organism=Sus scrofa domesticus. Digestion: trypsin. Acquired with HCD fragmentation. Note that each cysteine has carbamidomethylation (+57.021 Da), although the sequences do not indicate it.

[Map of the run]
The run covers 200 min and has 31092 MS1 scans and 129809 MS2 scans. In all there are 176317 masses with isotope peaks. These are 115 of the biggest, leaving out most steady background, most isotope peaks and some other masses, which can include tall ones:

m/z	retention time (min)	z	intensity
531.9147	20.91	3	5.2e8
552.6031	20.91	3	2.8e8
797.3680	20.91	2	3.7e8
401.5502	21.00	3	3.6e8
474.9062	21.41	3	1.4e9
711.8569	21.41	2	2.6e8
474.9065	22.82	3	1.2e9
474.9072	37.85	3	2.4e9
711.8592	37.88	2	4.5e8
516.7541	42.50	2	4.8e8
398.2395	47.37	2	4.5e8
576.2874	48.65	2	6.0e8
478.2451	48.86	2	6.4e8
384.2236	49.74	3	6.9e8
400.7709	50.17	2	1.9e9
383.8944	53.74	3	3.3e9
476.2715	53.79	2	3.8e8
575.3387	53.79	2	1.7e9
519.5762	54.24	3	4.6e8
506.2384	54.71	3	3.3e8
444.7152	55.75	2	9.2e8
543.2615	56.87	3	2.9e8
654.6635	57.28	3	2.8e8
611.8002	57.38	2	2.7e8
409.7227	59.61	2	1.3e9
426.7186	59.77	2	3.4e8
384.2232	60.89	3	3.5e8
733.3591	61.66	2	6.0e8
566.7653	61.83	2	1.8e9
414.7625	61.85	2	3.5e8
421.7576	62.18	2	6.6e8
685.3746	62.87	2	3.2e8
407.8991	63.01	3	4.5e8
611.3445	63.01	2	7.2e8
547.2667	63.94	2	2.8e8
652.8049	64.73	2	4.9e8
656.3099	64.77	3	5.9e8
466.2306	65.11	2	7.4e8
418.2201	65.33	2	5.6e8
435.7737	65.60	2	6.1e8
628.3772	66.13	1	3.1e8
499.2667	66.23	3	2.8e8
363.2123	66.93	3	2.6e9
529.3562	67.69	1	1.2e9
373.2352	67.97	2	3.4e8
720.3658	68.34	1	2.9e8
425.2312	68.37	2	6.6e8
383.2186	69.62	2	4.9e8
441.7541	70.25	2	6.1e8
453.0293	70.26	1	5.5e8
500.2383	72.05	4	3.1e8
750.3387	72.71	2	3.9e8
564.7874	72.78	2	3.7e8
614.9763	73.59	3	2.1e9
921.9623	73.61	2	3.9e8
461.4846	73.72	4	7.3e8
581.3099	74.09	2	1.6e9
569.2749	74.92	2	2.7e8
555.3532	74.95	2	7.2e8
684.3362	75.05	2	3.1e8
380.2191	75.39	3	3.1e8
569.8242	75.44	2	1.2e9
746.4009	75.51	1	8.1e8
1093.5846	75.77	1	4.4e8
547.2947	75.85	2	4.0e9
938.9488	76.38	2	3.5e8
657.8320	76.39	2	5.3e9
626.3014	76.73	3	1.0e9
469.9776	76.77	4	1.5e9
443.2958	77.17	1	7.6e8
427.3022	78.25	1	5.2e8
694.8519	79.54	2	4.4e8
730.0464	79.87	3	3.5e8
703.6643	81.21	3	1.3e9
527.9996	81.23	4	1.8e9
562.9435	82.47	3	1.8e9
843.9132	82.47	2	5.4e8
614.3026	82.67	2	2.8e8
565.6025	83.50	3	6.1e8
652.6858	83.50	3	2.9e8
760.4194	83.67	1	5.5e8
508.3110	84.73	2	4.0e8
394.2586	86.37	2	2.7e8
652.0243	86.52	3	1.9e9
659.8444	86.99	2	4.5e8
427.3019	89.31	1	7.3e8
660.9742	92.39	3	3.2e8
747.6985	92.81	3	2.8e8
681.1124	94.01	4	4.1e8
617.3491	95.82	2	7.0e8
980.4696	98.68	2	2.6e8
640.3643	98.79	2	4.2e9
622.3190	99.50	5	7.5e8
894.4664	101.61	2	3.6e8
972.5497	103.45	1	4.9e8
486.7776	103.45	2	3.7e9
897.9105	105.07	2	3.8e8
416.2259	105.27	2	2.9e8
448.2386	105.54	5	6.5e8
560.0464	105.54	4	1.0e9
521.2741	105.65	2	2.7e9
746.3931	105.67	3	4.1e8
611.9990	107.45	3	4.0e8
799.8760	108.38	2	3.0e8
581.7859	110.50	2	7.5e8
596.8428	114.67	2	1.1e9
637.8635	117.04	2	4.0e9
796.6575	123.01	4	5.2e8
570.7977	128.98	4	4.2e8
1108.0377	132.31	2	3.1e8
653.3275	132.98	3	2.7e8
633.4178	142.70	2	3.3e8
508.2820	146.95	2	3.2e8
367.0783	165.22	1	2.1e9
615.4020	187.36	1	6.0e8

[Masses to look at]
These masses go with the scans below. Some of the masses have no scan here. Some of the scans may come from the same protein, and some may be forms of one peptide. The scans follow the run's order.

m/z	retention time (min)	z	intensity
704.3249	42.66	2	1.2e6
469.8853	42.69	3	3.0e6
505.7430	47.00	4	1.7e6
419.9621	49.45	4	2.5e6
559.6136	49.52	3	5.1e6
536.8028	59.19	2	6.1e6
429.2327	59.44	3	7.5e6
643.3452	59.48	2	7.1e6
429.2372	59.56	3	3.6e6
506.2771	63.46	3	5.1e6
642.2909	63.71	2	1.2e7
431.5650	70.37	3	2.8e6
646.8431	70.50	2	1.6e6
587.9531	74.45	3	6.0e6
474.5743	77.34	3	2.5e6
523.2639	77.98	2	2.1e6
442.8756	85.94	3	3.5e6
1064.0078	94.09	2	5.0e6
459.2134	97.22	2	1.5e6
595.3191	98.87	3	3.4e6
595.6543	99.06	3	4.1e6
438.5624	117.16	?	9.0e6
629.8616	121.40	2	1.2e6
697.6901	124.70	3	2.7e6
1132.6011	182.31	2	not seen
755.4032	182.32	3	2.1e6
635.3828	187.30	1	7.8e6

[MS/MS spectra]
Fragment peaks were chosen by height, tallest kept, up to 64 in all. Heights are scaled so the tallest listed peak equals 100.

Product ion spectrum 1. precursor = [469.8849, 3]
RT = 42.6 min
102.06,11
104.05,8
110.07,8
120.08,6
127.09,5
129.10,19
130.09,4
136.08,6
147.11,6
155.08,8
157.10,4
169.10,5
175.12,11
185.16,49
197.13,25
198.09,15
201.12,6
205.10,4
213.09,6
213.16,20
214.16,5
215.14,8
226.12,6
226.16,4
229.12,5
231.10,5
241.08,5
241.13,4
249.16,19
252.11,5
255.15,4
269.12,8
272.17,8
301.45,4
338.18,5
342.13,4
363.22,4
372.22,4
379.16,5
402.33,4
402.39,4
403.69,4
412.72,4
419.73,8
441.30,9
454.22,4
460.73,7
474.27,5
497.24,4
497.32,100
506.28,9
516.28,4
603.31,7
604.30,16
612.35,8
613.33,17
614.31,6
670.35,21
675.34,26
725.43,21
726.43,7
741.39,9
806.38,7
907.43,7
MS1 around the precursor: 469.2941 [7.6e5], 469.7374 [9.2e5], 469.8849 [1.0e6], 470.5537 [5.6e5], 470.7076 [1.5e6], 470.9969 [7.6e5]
Candidate sequences:
  ELEETMAGERDK | fairly high, 90%
Fragment annotation: a1 (102.06) | Imm-M (104.05) | y1-H2O (129.10) | y1-NH3 (130.09) | y1 (147.11) | a2 (215.14) | y6^2 (338.18) | y7^2 (403.69) | y8^2 (454.22) | y5 (604.30) | y6 (675.34) | y7 (806.38) | y8 (907.43)

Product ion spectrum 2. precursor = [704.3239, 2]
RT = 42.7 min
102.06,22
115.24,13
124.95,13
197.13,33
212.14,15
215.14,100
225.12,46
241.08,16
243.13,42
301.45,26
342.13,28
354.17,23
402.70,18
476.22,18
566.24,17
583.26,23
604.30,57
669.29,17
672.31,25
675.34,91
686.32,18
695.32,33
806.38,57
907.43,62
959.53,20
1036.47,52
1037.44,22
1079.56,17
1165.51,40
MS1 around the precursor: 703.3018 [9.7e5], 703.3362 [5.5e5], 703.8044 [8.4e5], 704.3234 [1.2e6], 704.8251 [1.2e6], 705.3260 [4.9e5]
Same neutral mass as scan 1, at another charge and at about the same time. The peaks in common include that scan's y5, y6, y7 and y8.
Candidate sequences:
  ELEETMAGERDK | high, 99%
Fragment annotation: a1 (102.06) | a2 (215.14) | b2-H2O (225.12) | b2 (243.13) | b3-H2O (354.17) | y10^2 (583.26) | y5 (604.30) | y6 (675.34) | p-H2O^2 (695.32) | y7 (806.38) | y8 (907.43) | y9 (1036.47) | y10 (1165.51)

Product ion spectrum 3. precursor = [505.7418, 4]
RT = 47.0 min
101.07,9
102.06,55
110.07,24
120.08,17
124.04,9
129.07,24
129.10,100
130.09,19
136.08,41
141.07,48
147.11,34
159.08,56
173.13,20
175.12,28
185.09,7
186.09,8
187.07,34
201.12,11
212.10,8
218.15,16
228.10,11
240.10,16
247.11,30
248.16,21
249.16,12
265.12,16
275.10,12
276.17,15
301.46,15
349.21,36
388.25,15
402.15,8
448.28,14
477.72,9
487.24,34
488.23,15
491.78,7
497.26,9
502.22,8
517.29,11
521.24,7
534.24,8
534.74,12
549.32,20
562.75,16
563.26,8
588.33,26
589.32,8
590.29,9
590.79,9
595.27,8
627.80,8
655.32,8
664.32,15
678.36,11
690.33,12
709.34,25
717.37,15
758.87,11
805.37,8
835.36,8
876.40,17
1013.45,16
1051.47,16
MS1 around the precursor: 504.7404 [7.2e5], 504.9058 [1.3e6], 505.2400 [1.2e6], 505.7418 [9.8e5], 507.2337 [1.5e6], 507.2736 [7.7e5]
Candidate sequences:
  EQSGTVYLQHADEEREK with an M+1 precursor | high, 99%
Fragment annotation: Imm-Q (101.07) | a1 (102.06) | Imm-H (110.07) | y1-H2O (129.10) | y1-NH3 (130.09) | Imm-Y (136.08) | y1 (147.11) | b2-H2O (240.10) | y9-NH3^2 (562.75) | b10-H2O^2 (563.26) | y10^2 (627.80) | y5 (690.33) | y11^2 (709.34) | y12^2 (758.87) | y6 (805.37) | y7 (876.40) | y8 (1013.45)

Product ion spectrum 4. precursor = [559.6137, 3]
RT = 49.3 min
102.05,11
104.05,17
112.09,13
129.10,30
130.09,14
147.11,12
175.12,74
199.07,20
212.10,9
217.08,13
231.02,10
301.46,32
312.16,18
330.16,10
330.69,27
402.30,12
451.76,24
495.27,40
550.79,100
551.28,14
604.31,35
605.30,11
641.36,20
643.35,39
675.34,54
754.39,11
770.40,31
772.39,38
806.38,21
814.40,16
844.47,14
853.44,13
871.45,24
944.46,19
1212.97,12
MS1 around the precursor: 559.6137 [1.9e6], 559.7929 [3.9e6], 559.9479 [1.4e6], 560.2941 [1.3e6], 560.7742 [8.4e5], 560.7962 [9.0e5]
Compared with scan 2, this peptide measures about 269.19 Da heavier. The peaks in common include scan 2's y5, y6 and y7.
Candidate sequences:
  IRELEETMAGERDK | fairly high, 90%
Fragment annotation: Imm-E (102.05) | Imm-M (104.05) | Imm-R-NH3 (112.09) | y1-H2O (129.10) | y1-NH3 (130.09) | y1 (147.11) | y5 (604.31) | b5 (641.36) | y6 (675.34) | b6 (770.40) | y7 (806.38) | b7-H2O (853.44) | b7 (871.45)

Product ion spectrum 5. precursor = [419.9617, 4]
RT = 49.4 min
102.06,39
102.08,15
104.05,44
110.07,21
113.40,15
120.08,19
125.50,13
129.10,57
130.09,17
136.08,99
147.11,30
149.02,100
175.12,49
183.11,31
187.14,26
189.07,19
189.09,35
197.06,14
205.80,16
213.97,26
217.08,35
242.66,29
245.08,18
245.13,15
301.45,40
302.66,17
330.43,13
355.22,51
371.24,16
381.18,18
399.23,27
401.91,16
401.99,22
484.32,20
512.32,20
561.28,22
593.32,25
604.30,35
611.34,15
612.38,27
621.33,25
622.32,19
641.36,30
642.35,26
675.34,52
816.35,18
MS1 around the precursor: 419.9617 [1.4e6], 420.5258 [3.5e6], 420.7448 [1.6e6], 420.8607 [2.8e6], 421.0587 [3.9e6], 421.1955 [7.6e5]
Same neutral mass as scan 4, at another charge and at about the same time. Recurring here: that scan's b5, y1, y5 and y6.
Candidate sequences:
  IRELEETMAGERDK | fairly high, 90%
Fragment annotation: Imm-E (102.06) | Imm-M (104.05) | y1-H2O (129.10) | y1-NH3 (130.09) | y1 (147.11) | y5^2 (302.66) | a3 (371.24) | b3 (399.23) | a4 (484.32) | b4 (512.32) | y5 (604.30) | b5 (641.36) | y6 (675.34)

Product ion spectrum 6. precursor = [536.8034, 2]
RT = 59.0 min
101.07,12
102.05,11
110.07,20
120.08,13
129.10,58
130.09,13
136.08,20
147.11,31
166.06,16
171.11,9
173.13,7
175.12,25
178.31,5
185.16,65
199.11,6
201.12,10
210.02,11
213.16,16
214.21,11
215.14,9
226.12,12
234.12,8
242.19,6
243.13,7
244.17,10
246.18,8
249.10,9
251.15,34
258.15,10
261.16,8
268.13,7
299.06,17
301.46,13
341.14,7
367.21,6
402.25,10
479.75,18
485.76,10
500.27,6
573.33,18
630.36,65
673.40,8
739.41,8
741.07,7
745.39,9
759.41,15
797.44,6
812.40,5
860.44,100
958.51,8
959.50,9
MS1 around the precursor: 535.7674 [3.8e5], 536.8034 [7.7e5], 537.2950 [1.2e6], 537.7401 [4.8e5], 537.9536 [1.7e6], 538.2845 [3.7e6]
Candidate sequences:
  IVTEGPTSLR | high, 99%
Fragment annotation: Imm-E (102.05) | y1 (175.12) | a2 (185.16) | b2 (213.16) | b5 (500.27) | y5 (573.33) | y6 (630.36) | y7 (759.41) | y8 (860.44) | y9 (959.50)

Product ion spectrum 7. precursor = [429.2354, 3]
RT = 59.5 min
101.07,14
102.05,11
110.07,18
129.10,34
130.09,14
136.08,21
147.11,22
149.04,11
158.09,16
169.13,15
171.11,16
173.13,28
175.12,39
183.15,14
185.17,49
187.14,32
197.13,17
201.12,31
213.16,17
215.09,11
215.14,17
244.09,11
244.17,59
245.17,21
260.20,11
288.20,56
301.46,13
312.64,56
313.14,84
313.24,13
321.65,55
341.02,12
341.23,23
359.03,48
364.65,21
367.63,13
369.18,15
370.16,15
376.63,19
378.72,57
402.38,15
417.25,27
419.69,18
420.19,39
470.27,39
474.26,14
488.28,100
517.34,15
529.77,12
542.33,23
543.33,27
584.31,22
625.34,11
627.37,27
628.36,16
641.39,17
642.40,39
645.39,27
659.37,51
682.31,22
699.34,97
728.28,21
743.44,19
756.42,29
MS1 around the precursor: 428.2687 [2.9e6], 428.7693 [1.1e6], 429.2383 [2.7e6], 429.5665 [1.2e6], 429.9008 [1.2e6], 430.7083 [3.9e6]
Candidate sequences:
  RALENDVAELR | high, 99%
Fragment annotation: Imm-E (102.05) | y1-NH3 (158.09) | y1 (175.12) | y2 (288.20) | a3 (313.24) | b3 (341.23) | y3 (417.25) | b4 (470.27) | y4 (488.28) | y9^2 (529.77) | b5 (584.31) | b6-NH3 (682.31) | b6 (699.34)

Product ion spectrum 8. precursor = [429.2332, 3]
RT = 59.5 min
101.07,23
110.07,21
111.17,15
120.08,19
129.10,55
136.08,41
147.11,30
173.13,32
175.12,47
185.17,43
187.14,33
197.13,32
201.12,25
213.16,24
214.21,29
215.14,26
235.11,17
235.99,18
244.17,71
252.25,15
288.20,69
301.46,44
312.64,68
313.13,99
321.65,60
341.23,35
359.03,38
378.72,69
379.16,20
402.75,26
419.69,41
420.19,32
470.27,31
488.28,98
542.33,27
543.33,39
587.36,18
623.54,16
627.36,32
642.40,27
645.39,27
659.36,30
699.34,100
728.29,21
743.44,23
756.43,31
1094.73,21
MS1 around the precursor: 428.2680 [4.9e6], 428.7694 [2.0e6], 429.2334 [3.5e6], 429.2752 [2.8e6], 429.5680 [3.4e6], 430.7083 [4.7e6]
Same precursor as scan 7 and at about the same time. Recurring here: scan 7's b3, b4, b6, y1, y2 and y4.
Candidate sequences:
  RALENDVAELR | high, 99%
Fragment annotation: y1 (175.12) | y2 (288.20) | b3 (341.23) | b4 (470.27) | y4 (488.28) | y5 (587.36) | b6 (699.34)

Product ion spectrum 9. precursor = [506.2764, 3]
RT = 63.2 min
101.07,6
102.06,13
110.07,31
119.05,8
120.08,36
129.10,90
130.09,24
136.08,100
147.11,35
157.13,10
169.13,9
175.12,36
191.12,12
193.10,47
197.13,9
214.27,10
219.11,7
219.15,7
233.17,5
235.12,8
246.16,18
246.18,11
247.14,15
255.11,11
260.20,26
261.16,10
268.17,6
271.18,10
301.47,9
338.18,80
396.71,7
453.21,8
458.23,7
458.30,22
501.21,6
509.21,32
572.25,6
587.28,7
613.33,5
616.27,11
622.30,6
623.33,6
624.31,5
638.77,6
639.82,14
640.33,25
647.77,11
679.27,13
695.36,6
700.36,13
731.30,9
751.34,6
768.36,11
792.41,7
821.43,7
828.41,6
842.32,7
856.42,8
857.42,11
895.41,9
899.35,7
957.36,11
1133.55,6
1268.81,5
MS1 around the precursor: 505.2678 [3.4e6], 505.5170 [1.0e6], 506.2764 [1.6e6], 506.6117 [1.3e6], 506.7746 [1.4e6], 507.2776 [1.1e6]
Candidate sequences:
  KYPVAHFTDPTLK | medium, 75%
Fragment annotation: Imm-H (110.07) | Imm-F (120.08) | y1-H2O (129.10) | y1-NH3 (130.09) | Imm-Y (136.08) | y1 (147.11) | y2 (260.20) | int. PVA (268.17) | y4 (458.30) | int. HFTD (501.21) | y11^2 (613.33) | y7 (821.43)
Apparently also in the isolation window: ALQLEPDAR (2+), giving y1 (175.12) | y2 (246.16) | y4 (458.23) | y5 (587.28) | y6 (700.36) | y7 (828.41)

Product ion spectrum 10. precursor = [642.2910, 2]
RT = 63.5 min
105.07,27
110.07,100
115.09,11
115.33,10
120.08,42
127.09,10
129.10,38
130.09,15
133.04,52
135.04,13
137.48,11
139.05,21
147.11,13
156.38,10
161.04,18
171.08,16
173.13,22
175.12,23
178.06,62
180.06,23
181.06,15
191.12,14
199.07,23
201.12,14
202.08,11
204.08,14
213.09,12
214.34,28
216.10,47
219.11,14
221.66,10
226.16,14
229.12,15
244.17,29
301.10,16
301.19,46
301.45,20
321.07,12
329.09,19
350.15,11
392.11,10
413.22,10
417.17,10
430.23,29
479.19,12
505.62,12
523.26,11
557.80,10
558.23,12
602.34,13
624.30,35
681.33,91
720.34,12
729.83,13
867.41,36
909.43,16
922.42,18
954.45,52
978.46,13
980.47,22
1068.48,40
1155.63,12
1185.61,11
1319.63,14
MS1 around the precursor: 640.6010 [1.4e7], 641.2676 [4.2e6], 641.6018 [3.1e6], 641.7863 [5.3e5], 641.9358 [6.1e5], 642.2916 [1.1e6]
Candidate sequences:
  SQNSWGTGGSFR | high, 99%
Fragment annotation: Imm-F (120.08) | y1 (175.12) | b2-NH3 (199.07) | int. GGS (202.08) | b2 (216.10) | b4 (417.17) | y5 (523.26) | y6 (624.30) | y7 (681.33) | y8 (867.41) | y9 (954.45) | y10 (1068.48)

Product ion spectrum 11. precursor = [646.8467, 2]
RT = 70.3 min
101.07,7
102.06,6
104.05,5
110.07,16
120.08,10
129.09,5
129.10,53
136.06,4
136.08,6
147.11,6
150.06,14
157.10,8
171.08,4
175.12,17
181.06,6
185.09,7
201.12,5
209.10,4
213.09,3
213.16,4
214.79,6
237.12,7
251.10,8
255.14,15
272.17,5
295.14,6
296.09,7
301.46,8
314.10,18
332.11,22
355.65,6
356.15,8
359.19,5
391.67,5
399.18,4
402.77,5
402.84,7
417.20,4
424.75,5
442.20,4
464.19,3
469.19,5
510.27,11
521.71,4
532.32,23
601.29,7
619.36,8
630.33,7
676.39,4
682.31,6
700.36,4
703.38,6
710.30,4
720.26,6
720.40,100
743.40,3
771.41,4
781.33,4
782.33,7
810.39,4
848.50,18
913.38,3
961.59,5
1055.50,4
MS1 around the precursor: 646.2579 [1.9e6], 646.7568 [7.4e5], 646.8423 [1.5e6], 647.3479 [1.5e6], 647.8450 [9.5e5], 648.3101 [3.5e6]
Candidate sequences:
  ESDIKPLTSFR | high, 98%
Fragment annotation: a1 (102.06) | Imm-F (120.08) | y1 (175.12) | b3-H2O (314.10) | b3 (332.11) | y7^2 (424.75) | y4 (510.27) | y6-NH3 (703.38) | y6 (720.40) | y7 (848.50) | y8 (961.59)

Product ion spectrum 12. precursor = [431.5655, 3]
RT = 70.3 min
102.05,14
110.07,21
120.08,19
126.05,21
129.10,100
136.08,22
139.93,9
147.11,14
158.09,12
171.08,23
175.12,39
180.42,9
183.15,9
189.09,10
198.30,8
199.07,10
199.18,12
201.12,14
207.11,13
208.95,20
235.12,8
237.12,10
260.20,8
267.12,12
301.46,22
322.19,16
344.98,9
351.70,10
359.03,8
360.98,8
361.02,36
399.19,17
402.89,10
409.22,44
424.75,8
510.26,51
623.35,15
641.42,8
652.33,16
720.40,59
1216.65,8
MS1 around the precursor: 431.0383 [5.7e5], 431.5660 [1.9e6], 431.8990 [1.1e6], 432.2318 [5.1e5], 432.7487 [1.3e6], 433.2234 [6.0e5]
The same neutral mass as scan 11, at another charge and at about the same time. The peaks in common include that scan's y1, y4, y6 and y7^2.
Candidate sequences:
  ESDIKPLTSFR | high, 99%
Fragment annotation: a1 (102.05) | Imm-F (120.08) | y1-NH3 (158.09) | y1 (175.12) | a2 (189.09) | b2-H2O (199.07) | y2 (322.19) | y6-H2O^2 (351.70) | y3 (409.22) | y7^2 (424.75) | y4 (510.26) | y5 (623.35) | b6-H2O (652.33) | y6 (720.40)

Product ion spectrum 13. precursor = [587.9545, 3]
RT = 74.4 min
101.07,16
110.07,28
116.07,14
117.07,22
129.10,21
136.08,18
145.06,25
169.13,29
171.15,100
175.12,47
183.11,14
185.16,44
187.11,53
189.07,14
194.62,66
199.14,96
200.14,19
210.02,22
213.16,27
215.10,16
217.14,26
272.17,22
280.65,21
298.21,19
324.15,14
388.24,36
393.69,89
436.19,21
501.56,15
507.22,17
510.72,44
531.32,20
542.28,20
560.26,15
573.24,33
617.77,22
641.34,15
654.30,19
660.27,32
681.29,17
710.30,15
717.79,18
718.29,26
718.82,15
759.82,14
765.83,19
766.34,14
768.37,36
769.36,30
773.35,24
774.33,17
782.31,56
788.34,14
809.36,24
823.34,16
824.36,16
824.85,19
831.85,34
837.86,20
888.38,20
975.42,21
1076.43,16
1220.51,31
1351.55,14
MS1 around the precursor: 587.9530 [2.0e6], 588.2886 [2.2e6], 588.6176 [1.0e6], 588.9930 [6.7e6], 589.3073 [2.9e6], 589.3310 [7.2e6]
Candidate sequences:
  VVVLMGSTSDLSHCEK | high, 99%
Fragment annotation: Imm-H (110.07) | y1-H2O (129.10) | a2 (171.15) | b2 (199.14) | b3 (298.21) | y3 (436.19) | y4 (573.24) | y5 (660.27) | y6 (773.35) | y7 (888.38) | y8 (975.42) | y11 (1220.51) | y12 (1351.55)

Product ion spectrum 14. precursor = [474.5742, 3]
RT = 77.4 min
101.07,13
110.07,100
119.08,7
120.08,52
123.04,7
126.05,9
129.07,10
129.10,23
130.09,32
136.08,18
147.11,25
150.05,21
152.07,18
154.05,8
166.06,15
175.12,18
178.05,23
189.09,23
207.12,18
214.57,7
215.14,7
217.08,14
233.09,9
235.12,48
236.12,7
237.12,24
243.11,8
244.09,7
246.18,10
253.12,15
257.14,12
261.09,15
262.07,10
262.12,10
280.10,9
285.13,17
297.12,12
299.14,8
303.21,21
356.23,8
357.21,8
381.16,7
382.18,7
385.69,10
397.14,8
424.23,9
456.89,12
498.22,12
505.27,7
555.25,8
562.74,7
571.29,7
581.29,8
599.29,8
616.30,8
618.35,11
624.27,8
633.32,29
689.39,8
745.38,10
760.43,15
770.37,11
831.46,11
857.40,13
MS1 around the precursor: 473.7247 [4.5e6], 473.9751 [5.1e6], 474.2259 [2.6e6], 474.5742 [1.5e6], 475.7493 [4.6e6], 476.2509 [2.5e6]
Candidate sequences:
  SEMELAAALSDKR with an M+1 precursor | fairly high, 90%
Fragment annotation: y1 (175.12) | a2 (189.09) | b2 (217.08) | y2 (303.21) | y4 (505.27) | y5 (618.35) | y6 (689.39) | y7 (760.43) | y8 (831.46)

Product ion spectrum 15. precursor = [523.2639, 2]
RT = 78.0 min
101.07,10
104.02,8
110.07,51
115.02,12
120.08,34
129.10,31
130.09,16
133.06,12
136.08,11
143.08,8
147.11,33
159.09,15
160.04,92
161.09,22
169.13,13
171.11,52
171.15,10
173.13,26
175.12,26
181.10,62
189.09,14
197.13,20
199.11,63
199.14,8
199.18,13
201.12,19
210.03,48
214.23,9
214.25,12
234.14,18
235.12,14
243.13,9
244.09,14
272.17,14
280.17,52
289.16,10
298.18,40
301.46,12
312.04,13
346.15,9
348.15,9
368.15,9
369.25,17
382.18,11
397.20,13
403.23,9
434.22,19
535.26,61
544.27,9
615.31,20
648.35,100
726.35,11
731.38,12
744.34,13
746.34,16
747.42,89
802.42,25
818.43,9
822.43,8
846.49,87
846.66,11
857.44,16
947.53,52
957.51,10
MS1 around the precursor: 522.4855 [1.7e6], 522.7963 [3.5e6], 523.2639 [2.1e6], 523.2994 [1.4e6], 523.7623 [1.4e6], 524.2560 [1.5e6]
Candidate sequences:
  TSLEAFYSK | fairly high, 90%
Fragment annotation: Imm-F (120.08) | y1-H2O (129.10) | y1-NH3 (130.09) | Imm-Y (136.08) | y1 (147.11) | a2 (161.09) | b2 (189.09) | y2 (234.14) | y3 (397.20) | y4 (544.27) | y5 (615.31) | y6-H2O (726.35) | y6 (744.34) | y7 (857.44)

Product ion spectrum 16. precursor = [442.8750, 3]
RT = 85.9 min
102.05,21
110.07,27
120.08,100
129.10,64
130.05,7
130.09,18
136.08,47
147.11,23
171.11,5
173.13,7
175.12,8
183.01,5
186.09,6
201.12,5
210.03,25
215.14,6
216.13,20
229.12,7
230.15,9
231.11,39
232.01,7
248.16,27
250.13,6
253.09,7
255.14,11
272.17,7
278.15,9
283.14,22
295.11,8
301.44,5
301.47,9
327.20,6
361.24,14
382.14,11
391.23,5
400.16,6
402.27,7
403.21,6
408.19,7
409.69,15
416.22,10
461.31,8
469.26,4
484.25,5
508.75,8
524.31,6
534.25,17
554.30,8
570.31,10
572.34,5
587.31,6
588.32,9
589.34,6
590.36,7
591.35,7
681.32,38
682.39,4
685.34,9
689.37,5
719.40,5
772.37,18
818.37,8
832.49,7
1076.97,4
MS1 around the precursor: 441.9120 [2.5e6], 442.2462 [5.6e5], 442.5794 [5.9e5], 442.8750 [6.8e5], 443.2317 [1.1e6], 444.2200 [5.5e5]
Candidate sequences:
  FYPTHFMMPR | high, 99%
Fragment annotation: Imm-H (110.07) | Imm-F (120.08) | Imm-Y (136.08) | y1 (175.12) | y2-NH3 (255.14) | y2 (272.17) | a2 (283.14) | y3 (403.21) | b3 (408.19) | y6^2 (409.69) | y8^2 (508.75) | y4 (534.25) | y5 (681.32) | y6 (818.37)
Apparently also in the isolation window: LSMYLMK (2+), giving y1 (147.11) | b2 (201.12) | y2 (278.15) | y3 (391.23) | y4 (554.30) | y5 (685.34) | y6 (772.37)

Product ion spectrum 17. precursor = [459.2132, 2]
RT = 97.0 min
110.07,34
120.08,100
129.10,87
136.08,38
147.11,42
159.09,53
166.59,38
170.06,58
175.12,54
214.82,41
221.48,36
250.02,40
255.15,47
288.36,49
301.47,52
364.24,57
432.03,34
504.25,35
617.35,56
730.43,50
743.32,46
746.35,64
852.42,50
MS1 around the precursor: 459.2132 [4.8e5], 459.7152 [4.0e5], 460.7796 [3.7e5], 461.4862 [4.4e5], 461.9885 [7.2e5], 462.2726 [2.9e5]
Candidate sequences: unknown

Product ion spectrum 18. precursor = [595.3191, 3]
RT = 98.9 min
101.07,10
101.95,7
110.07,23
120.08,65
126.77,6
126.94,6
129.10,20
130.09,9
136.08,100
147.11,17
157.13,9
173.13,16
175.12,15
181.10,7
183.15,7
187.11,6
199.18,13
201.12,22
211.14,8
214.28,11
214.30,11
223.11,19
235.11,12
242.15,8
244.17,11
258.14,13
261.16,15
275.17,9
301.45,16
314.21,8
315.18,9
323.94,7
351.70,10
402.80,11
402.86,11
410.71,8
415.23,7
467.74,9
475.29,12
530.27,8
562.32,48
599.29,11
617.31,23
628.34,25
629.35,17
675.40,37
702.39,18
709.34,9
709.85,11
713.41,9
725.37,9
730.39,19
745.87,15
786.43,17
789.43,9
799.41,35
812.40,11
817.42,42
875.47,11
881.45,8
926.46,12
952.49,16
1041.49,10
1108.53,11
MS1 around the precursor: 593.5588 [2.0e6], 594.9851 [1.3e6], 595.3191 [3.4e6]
Candidate sequences:
  MRLESLSYQLSSLQK with an M+1 precursor | high, 99%
Fragment annotation: Imm-Q (101.07) | y1-H2O (129.10) | y1-NH3 (130.09) | Imm-Y (136.08) | y1 (147.11) | b3^2 (201.12) | int. QL (242.15) | y2-NH3 (258.14) | y2 (275.17) | y4 (475.29) | b4 (530.27) | y5 (562.32) | b5-H2O (599.29) | b5 (617.31) | y6 (675.40) | b6 (730.39) | b13-H2O^2 (745.87) | y7-NH3 (786.43) | a7 (789.43) | b7-H2O (799.41) | b7 (817.42) | b9 (1108.53)

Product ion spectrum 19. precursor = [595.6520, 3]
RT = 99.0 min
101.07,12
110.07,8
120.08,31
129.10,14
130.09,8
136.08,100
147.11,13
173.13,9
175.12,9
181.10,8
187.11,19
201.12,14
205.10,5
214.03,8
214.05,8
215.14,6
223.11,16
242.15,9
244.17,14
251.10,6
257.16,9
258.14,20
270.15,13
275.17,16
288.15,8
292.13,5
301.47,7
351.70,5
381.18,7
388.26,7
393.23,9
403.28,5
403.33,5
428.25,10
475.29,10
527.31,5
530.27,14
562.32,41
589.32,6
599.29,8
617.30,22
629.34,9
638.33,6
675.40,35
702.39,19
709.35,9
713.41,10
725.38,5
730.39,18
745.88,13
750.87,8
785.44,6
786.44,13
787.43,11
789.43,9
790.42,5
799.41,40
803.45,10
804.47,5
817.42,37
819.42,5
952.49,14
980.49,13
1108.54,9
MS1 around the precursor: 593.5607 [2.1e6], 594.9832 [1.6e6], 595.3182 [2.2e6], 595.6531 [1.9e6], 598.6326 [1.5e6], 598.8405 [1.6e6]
Candidate sequences:
  MRLESLSYQLSSLQK with an M+2 precursor | high, 99%
Fragment annotation: Imm-Q (101.07) | y1-H2O (129.10) | y1-NH3 (130.09) | Imm-Y (136.08) | y1 (147.11) | b3^2 (201.12) | int. SY-CO (223.11) | int. QL (242.15) | int. SY (251.10) | y2-H2O (257.16) | y2-NH3 (258.14) | y2 (275.17) | b2 (288.15) | int. YQ (292.13) | y3 (388.26) | y7-H2O^2 (393.23) | y4 (475.29) | b4 (530.27) | y5 (562.32) | p-NH3^3 (589.32) | b5-H2O (599.29) | b5 (617.30) | y6 (675.40) | a6 (702.39) | b6 (730.39) | b13-H2O^2 (745.88) | y7-H2O (785.44) | y7-NH3 (786.44) | a7 (789.43) | b7-H2O (799.41) | y7 (803.45) | b7 (817.42) | a8 (952.49) | b8 (980.49) | b9 (1108.54)

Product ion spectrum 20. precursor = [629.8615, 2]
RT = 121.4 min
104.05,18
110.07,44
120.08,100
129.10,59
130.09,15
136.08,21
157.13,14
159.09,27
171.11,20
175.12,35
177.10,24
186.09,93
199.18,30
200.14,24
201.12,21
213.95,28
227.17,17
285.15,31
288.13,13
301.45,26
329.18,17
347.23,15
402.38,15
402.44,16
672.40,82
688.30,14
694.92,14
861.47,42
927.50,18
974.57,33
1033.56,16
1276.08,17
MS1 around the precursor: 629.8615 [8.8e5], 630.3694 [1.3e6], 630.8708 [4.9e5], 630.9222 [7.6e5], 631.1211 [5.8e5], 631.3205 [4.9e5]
Candidate sequences:
  ANVLNTWISLK | fairly high, 90%
Fragment annotation: y1-H2O (129.10) | y1-NH3 (130.09) | Imm-W (159.09) | b2 (186.09) | b3 (285.15) | y3 (347.23) | y7 (861.47) | y8 (974.57)

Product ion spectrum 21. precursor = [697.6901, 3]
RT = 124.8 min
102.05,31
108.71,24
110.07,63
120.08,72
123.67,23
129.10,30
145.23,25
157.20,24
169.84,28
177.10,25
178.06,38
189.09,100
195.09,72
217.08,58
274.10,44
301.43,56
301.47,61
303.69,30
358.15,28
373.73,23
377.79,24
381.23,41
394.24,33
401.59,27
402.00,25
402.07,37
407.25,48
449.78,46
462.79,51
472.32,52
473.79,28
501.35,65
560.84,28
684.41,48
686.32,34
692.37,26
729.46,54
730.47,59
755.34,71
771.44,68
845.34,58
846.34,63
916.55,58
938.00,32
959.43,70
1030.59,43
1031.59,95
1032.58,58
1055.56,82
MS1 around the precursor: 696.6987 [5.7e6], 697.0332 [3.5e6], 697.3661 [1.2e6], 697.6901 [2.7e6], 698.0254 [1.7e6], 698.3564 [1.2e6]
Candidate sequences:
  SEGFTSVSQIFHSPDLAIR | fairly high, 90%
Fragment annotation: Imm-E (102.05) | Imm-H (110.07) | Imm-F (120.08) | a2 (189.09) | b2 (217.08) | b3 (274.10) | y4 (472.32) | y6 (684.41) | y12^2 (692.37) | y7 (771.44) | y17^2 (938.00) | y9 (1055.56)
Apparently also in the isolation window: GHYTEGAELVDSVLDVVRK (3+), giving b2 (195.09) | b3 (358.15) | y4 (501.35) | y6 (729.46) | b8 (845.34) | y9 (1030.59)

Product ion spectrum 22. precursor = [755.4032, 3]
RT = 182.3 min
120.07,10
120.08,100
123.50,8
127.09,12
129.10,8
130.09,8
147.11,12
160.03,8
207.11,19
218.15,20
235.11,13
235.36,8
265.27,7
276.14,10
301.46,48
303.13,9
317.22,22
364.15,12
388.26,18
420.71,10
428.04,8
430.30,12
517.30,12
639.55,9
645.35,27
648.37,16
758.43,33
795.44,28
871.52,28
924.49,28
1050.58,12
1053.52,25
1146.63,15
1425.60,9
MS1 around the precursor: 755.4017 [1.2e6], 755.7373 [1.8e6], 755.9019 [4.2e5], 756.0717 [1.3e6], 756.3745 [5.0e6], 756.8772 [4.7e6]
Candidate sequences:
  AAISNTITSCVFQLLQEAGIK | fairly high, 90%
Fragment annotation: Imm-F (120.08) | y1-H2O (129.10) | y1-NH3 (130.09) | y1 (147.11) | int. FQ (276.14) | y3 (317.22) | y4 (388.26) | y5 (517.30) | y6 (645.35) | y7 (758.43) | y8 (871.52) | y10 (1146.63)

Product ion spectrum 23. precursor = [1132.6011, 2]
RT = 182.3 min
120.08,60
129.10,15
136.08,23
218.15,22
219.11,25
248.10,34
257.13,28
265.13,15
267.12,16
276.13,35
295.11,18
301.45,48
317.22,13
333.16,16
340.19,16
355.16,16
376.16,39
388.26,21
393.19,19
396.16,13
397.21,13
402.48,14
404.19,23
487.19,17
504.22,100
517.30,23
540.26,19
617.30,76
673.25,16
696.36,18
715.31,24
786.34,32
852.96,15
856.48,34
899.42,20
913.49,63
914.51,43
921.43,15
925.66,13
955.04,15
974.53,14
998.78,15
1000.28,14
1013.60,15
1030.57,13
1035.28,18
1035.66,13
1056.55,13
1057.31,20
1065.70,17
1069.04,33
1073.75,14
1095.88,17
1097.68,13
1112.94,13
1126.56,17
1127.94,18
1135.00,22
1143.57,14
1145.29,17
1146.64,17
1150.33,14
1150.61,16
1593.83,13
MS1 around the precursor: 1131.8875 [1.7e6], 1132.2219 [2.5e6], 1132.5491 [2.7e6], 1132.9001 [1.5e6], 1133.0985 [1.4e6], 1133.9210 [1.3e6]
The same neutral mass as scan 22, at another charge and at about the same time. The peaks in common include that scan's y3, y4, y5 and y10.
Candidate sequences:
  AAISNTITSCVFQLLQEAGIK | fairly high, 90%
Fragment annotation: Imm-F (120.08) | y1-H2O (129.10) | y3 (317.22) | y4 (388.26) | y5 (517.30) | y10 (1146.64) | y14 (1593.83)

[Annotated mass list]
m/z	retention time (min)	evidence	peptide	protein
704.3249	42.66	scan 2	ELEETMAGERDK	Lamin-B2 (A0A8D1BXB3)
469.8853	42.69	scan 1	ELEETMAGERDK	Lamin-B2 (A0A8D1BXB3)
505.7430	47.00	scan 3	EQSGTVYLQHADEEREK with an M+1 precursor	Nuclear pore glycoprotein p62 (A0A8D0V3J6)
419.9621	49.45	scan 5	IRELEETMAGERDK	Lamin-B2 (A0A8D1BXB3)
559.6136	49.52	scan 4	IRELEETMAGERDK	Lamin-B2 (A0A8D1BXB3)
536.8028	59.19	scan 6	IVTEGPTSLR	Delta(14)-sterol reductase LBR (A0A8D1YCS2)
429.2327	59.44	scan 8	RALENDVAELR	Lamin-B2 (A0A8D1BXB3)
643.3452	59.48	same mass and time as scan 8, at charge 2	RALENDVAELR	Lamin-B2 (A0A8D1BXB3)
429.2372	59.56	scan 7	RALENDVAELR	Lamin-B2 (A0A8D1BXB3)
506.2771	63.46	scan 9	KYPVAHFTDPTLK (uncertain)	Serpin domain-containing protein (A0A8D1YTQ7), if the peptide is right
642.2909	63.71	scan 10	SQNSWGTGGSFR	Lamin-B2 (A0A8D1BXB3)
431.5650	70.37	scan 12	ESDIKPLTSFR	Delta(14)-sterol reductase LBR (A0A8D1YCS2)
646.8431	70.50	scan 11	ESDIKPLTSFR	Delta(14)-sterol reductase LBR (A0A8D1YCS2)
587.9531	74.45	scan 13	VVVLMGSTSDLSHCEK	Bifunctional phosphoribosylaminoimidazole carboxylase/phosphoribosylaminoimidazole succinocarboxamide synthetase (A0A4X1TU52)
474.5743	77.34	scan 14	SEMELAAALSDKR with an M+1 precursor	Lamin-B2 (A0A8D1BXB3)
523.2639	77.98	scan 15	TSLEAFYSK	Serpin domain-containing protein (A0A8D1YTQ7)
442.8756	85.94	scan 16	FYPTHFMMPR	Serpin domain-containing protein (A0A8D1YTQ7)
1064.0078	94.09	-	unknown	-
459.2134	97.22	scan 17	unknown	-
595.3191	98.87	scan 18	MRLESLSYQLSSLQK with an M+1 precursor	Lamin-B2 (A0A8D1BXB3)
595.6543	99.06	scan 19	MRLESLSYQLSSLQK with an M+2 precursor	Lamin-B2 (A0A8D1BXB3)
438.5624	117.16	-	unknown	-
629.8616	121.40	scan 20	ANVLNTWISLK	Bifunctional phosphoribosylaminoimidazole carboxylase/phosphoribosylaminoimidazole succinocarboxamide synthetase (A0A4X1TU52)
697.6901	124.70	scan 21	SEGFTSVSQIFHSPDLAIR	Serpin domain-containing protein (A0A8D1YTQ7)
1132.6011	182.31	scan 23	AAISNTITSCVFQLLQEAGIK	Bifunctional phosphoribosylaminoimidazole carboxylase/phosphoribosylaminoimidazole succinocarboxamide synthetase (A0A4X1TU52)
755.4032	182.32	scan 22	AAISNTITSCVFQLLQEAGIK	Bifunctional phosphoribosylaminoimidazole carboxylase/phosphoribosylaminoimidazole succinocarboxamide synthetase (A0A4X1TU52)
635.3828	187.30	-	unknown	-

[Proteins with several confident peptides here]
- Scans 1, 2, 4, 5, 7, 8, 10, 14, 18 and 19: 6 peptides of Lamin-B2 (A0A8D1BXB3). These scans cover residues 165-187, 318-332, 341-354 and 559-570 of its 742 residues.
- Scans 6, 11 and 12: 2 peptides of Delta(14)-sterol reductase LBR (A0A8D1YCS2). These scans cover residues 51-61 and 197-206 of its 668 residues.
- Scans 13, 20, 22 and 23: 3 peptides of Bifunctional phosphoribosylaminoimidazole carboxylase/phosphoribosylaminoimidazole succinocarboxamide synthetase (A0A4X1TU52). These scans cover residues 190-210, 404-419 and 540-550 of its 561 residues.
- Scans 15, 16 and 21: 3 peptides of Serpin domain-containing protein (A0A8D1YTQ7). These scans cover residues 257-275, 350-358 and 433-442 of its 542 residues. Scan 9 may belong here too.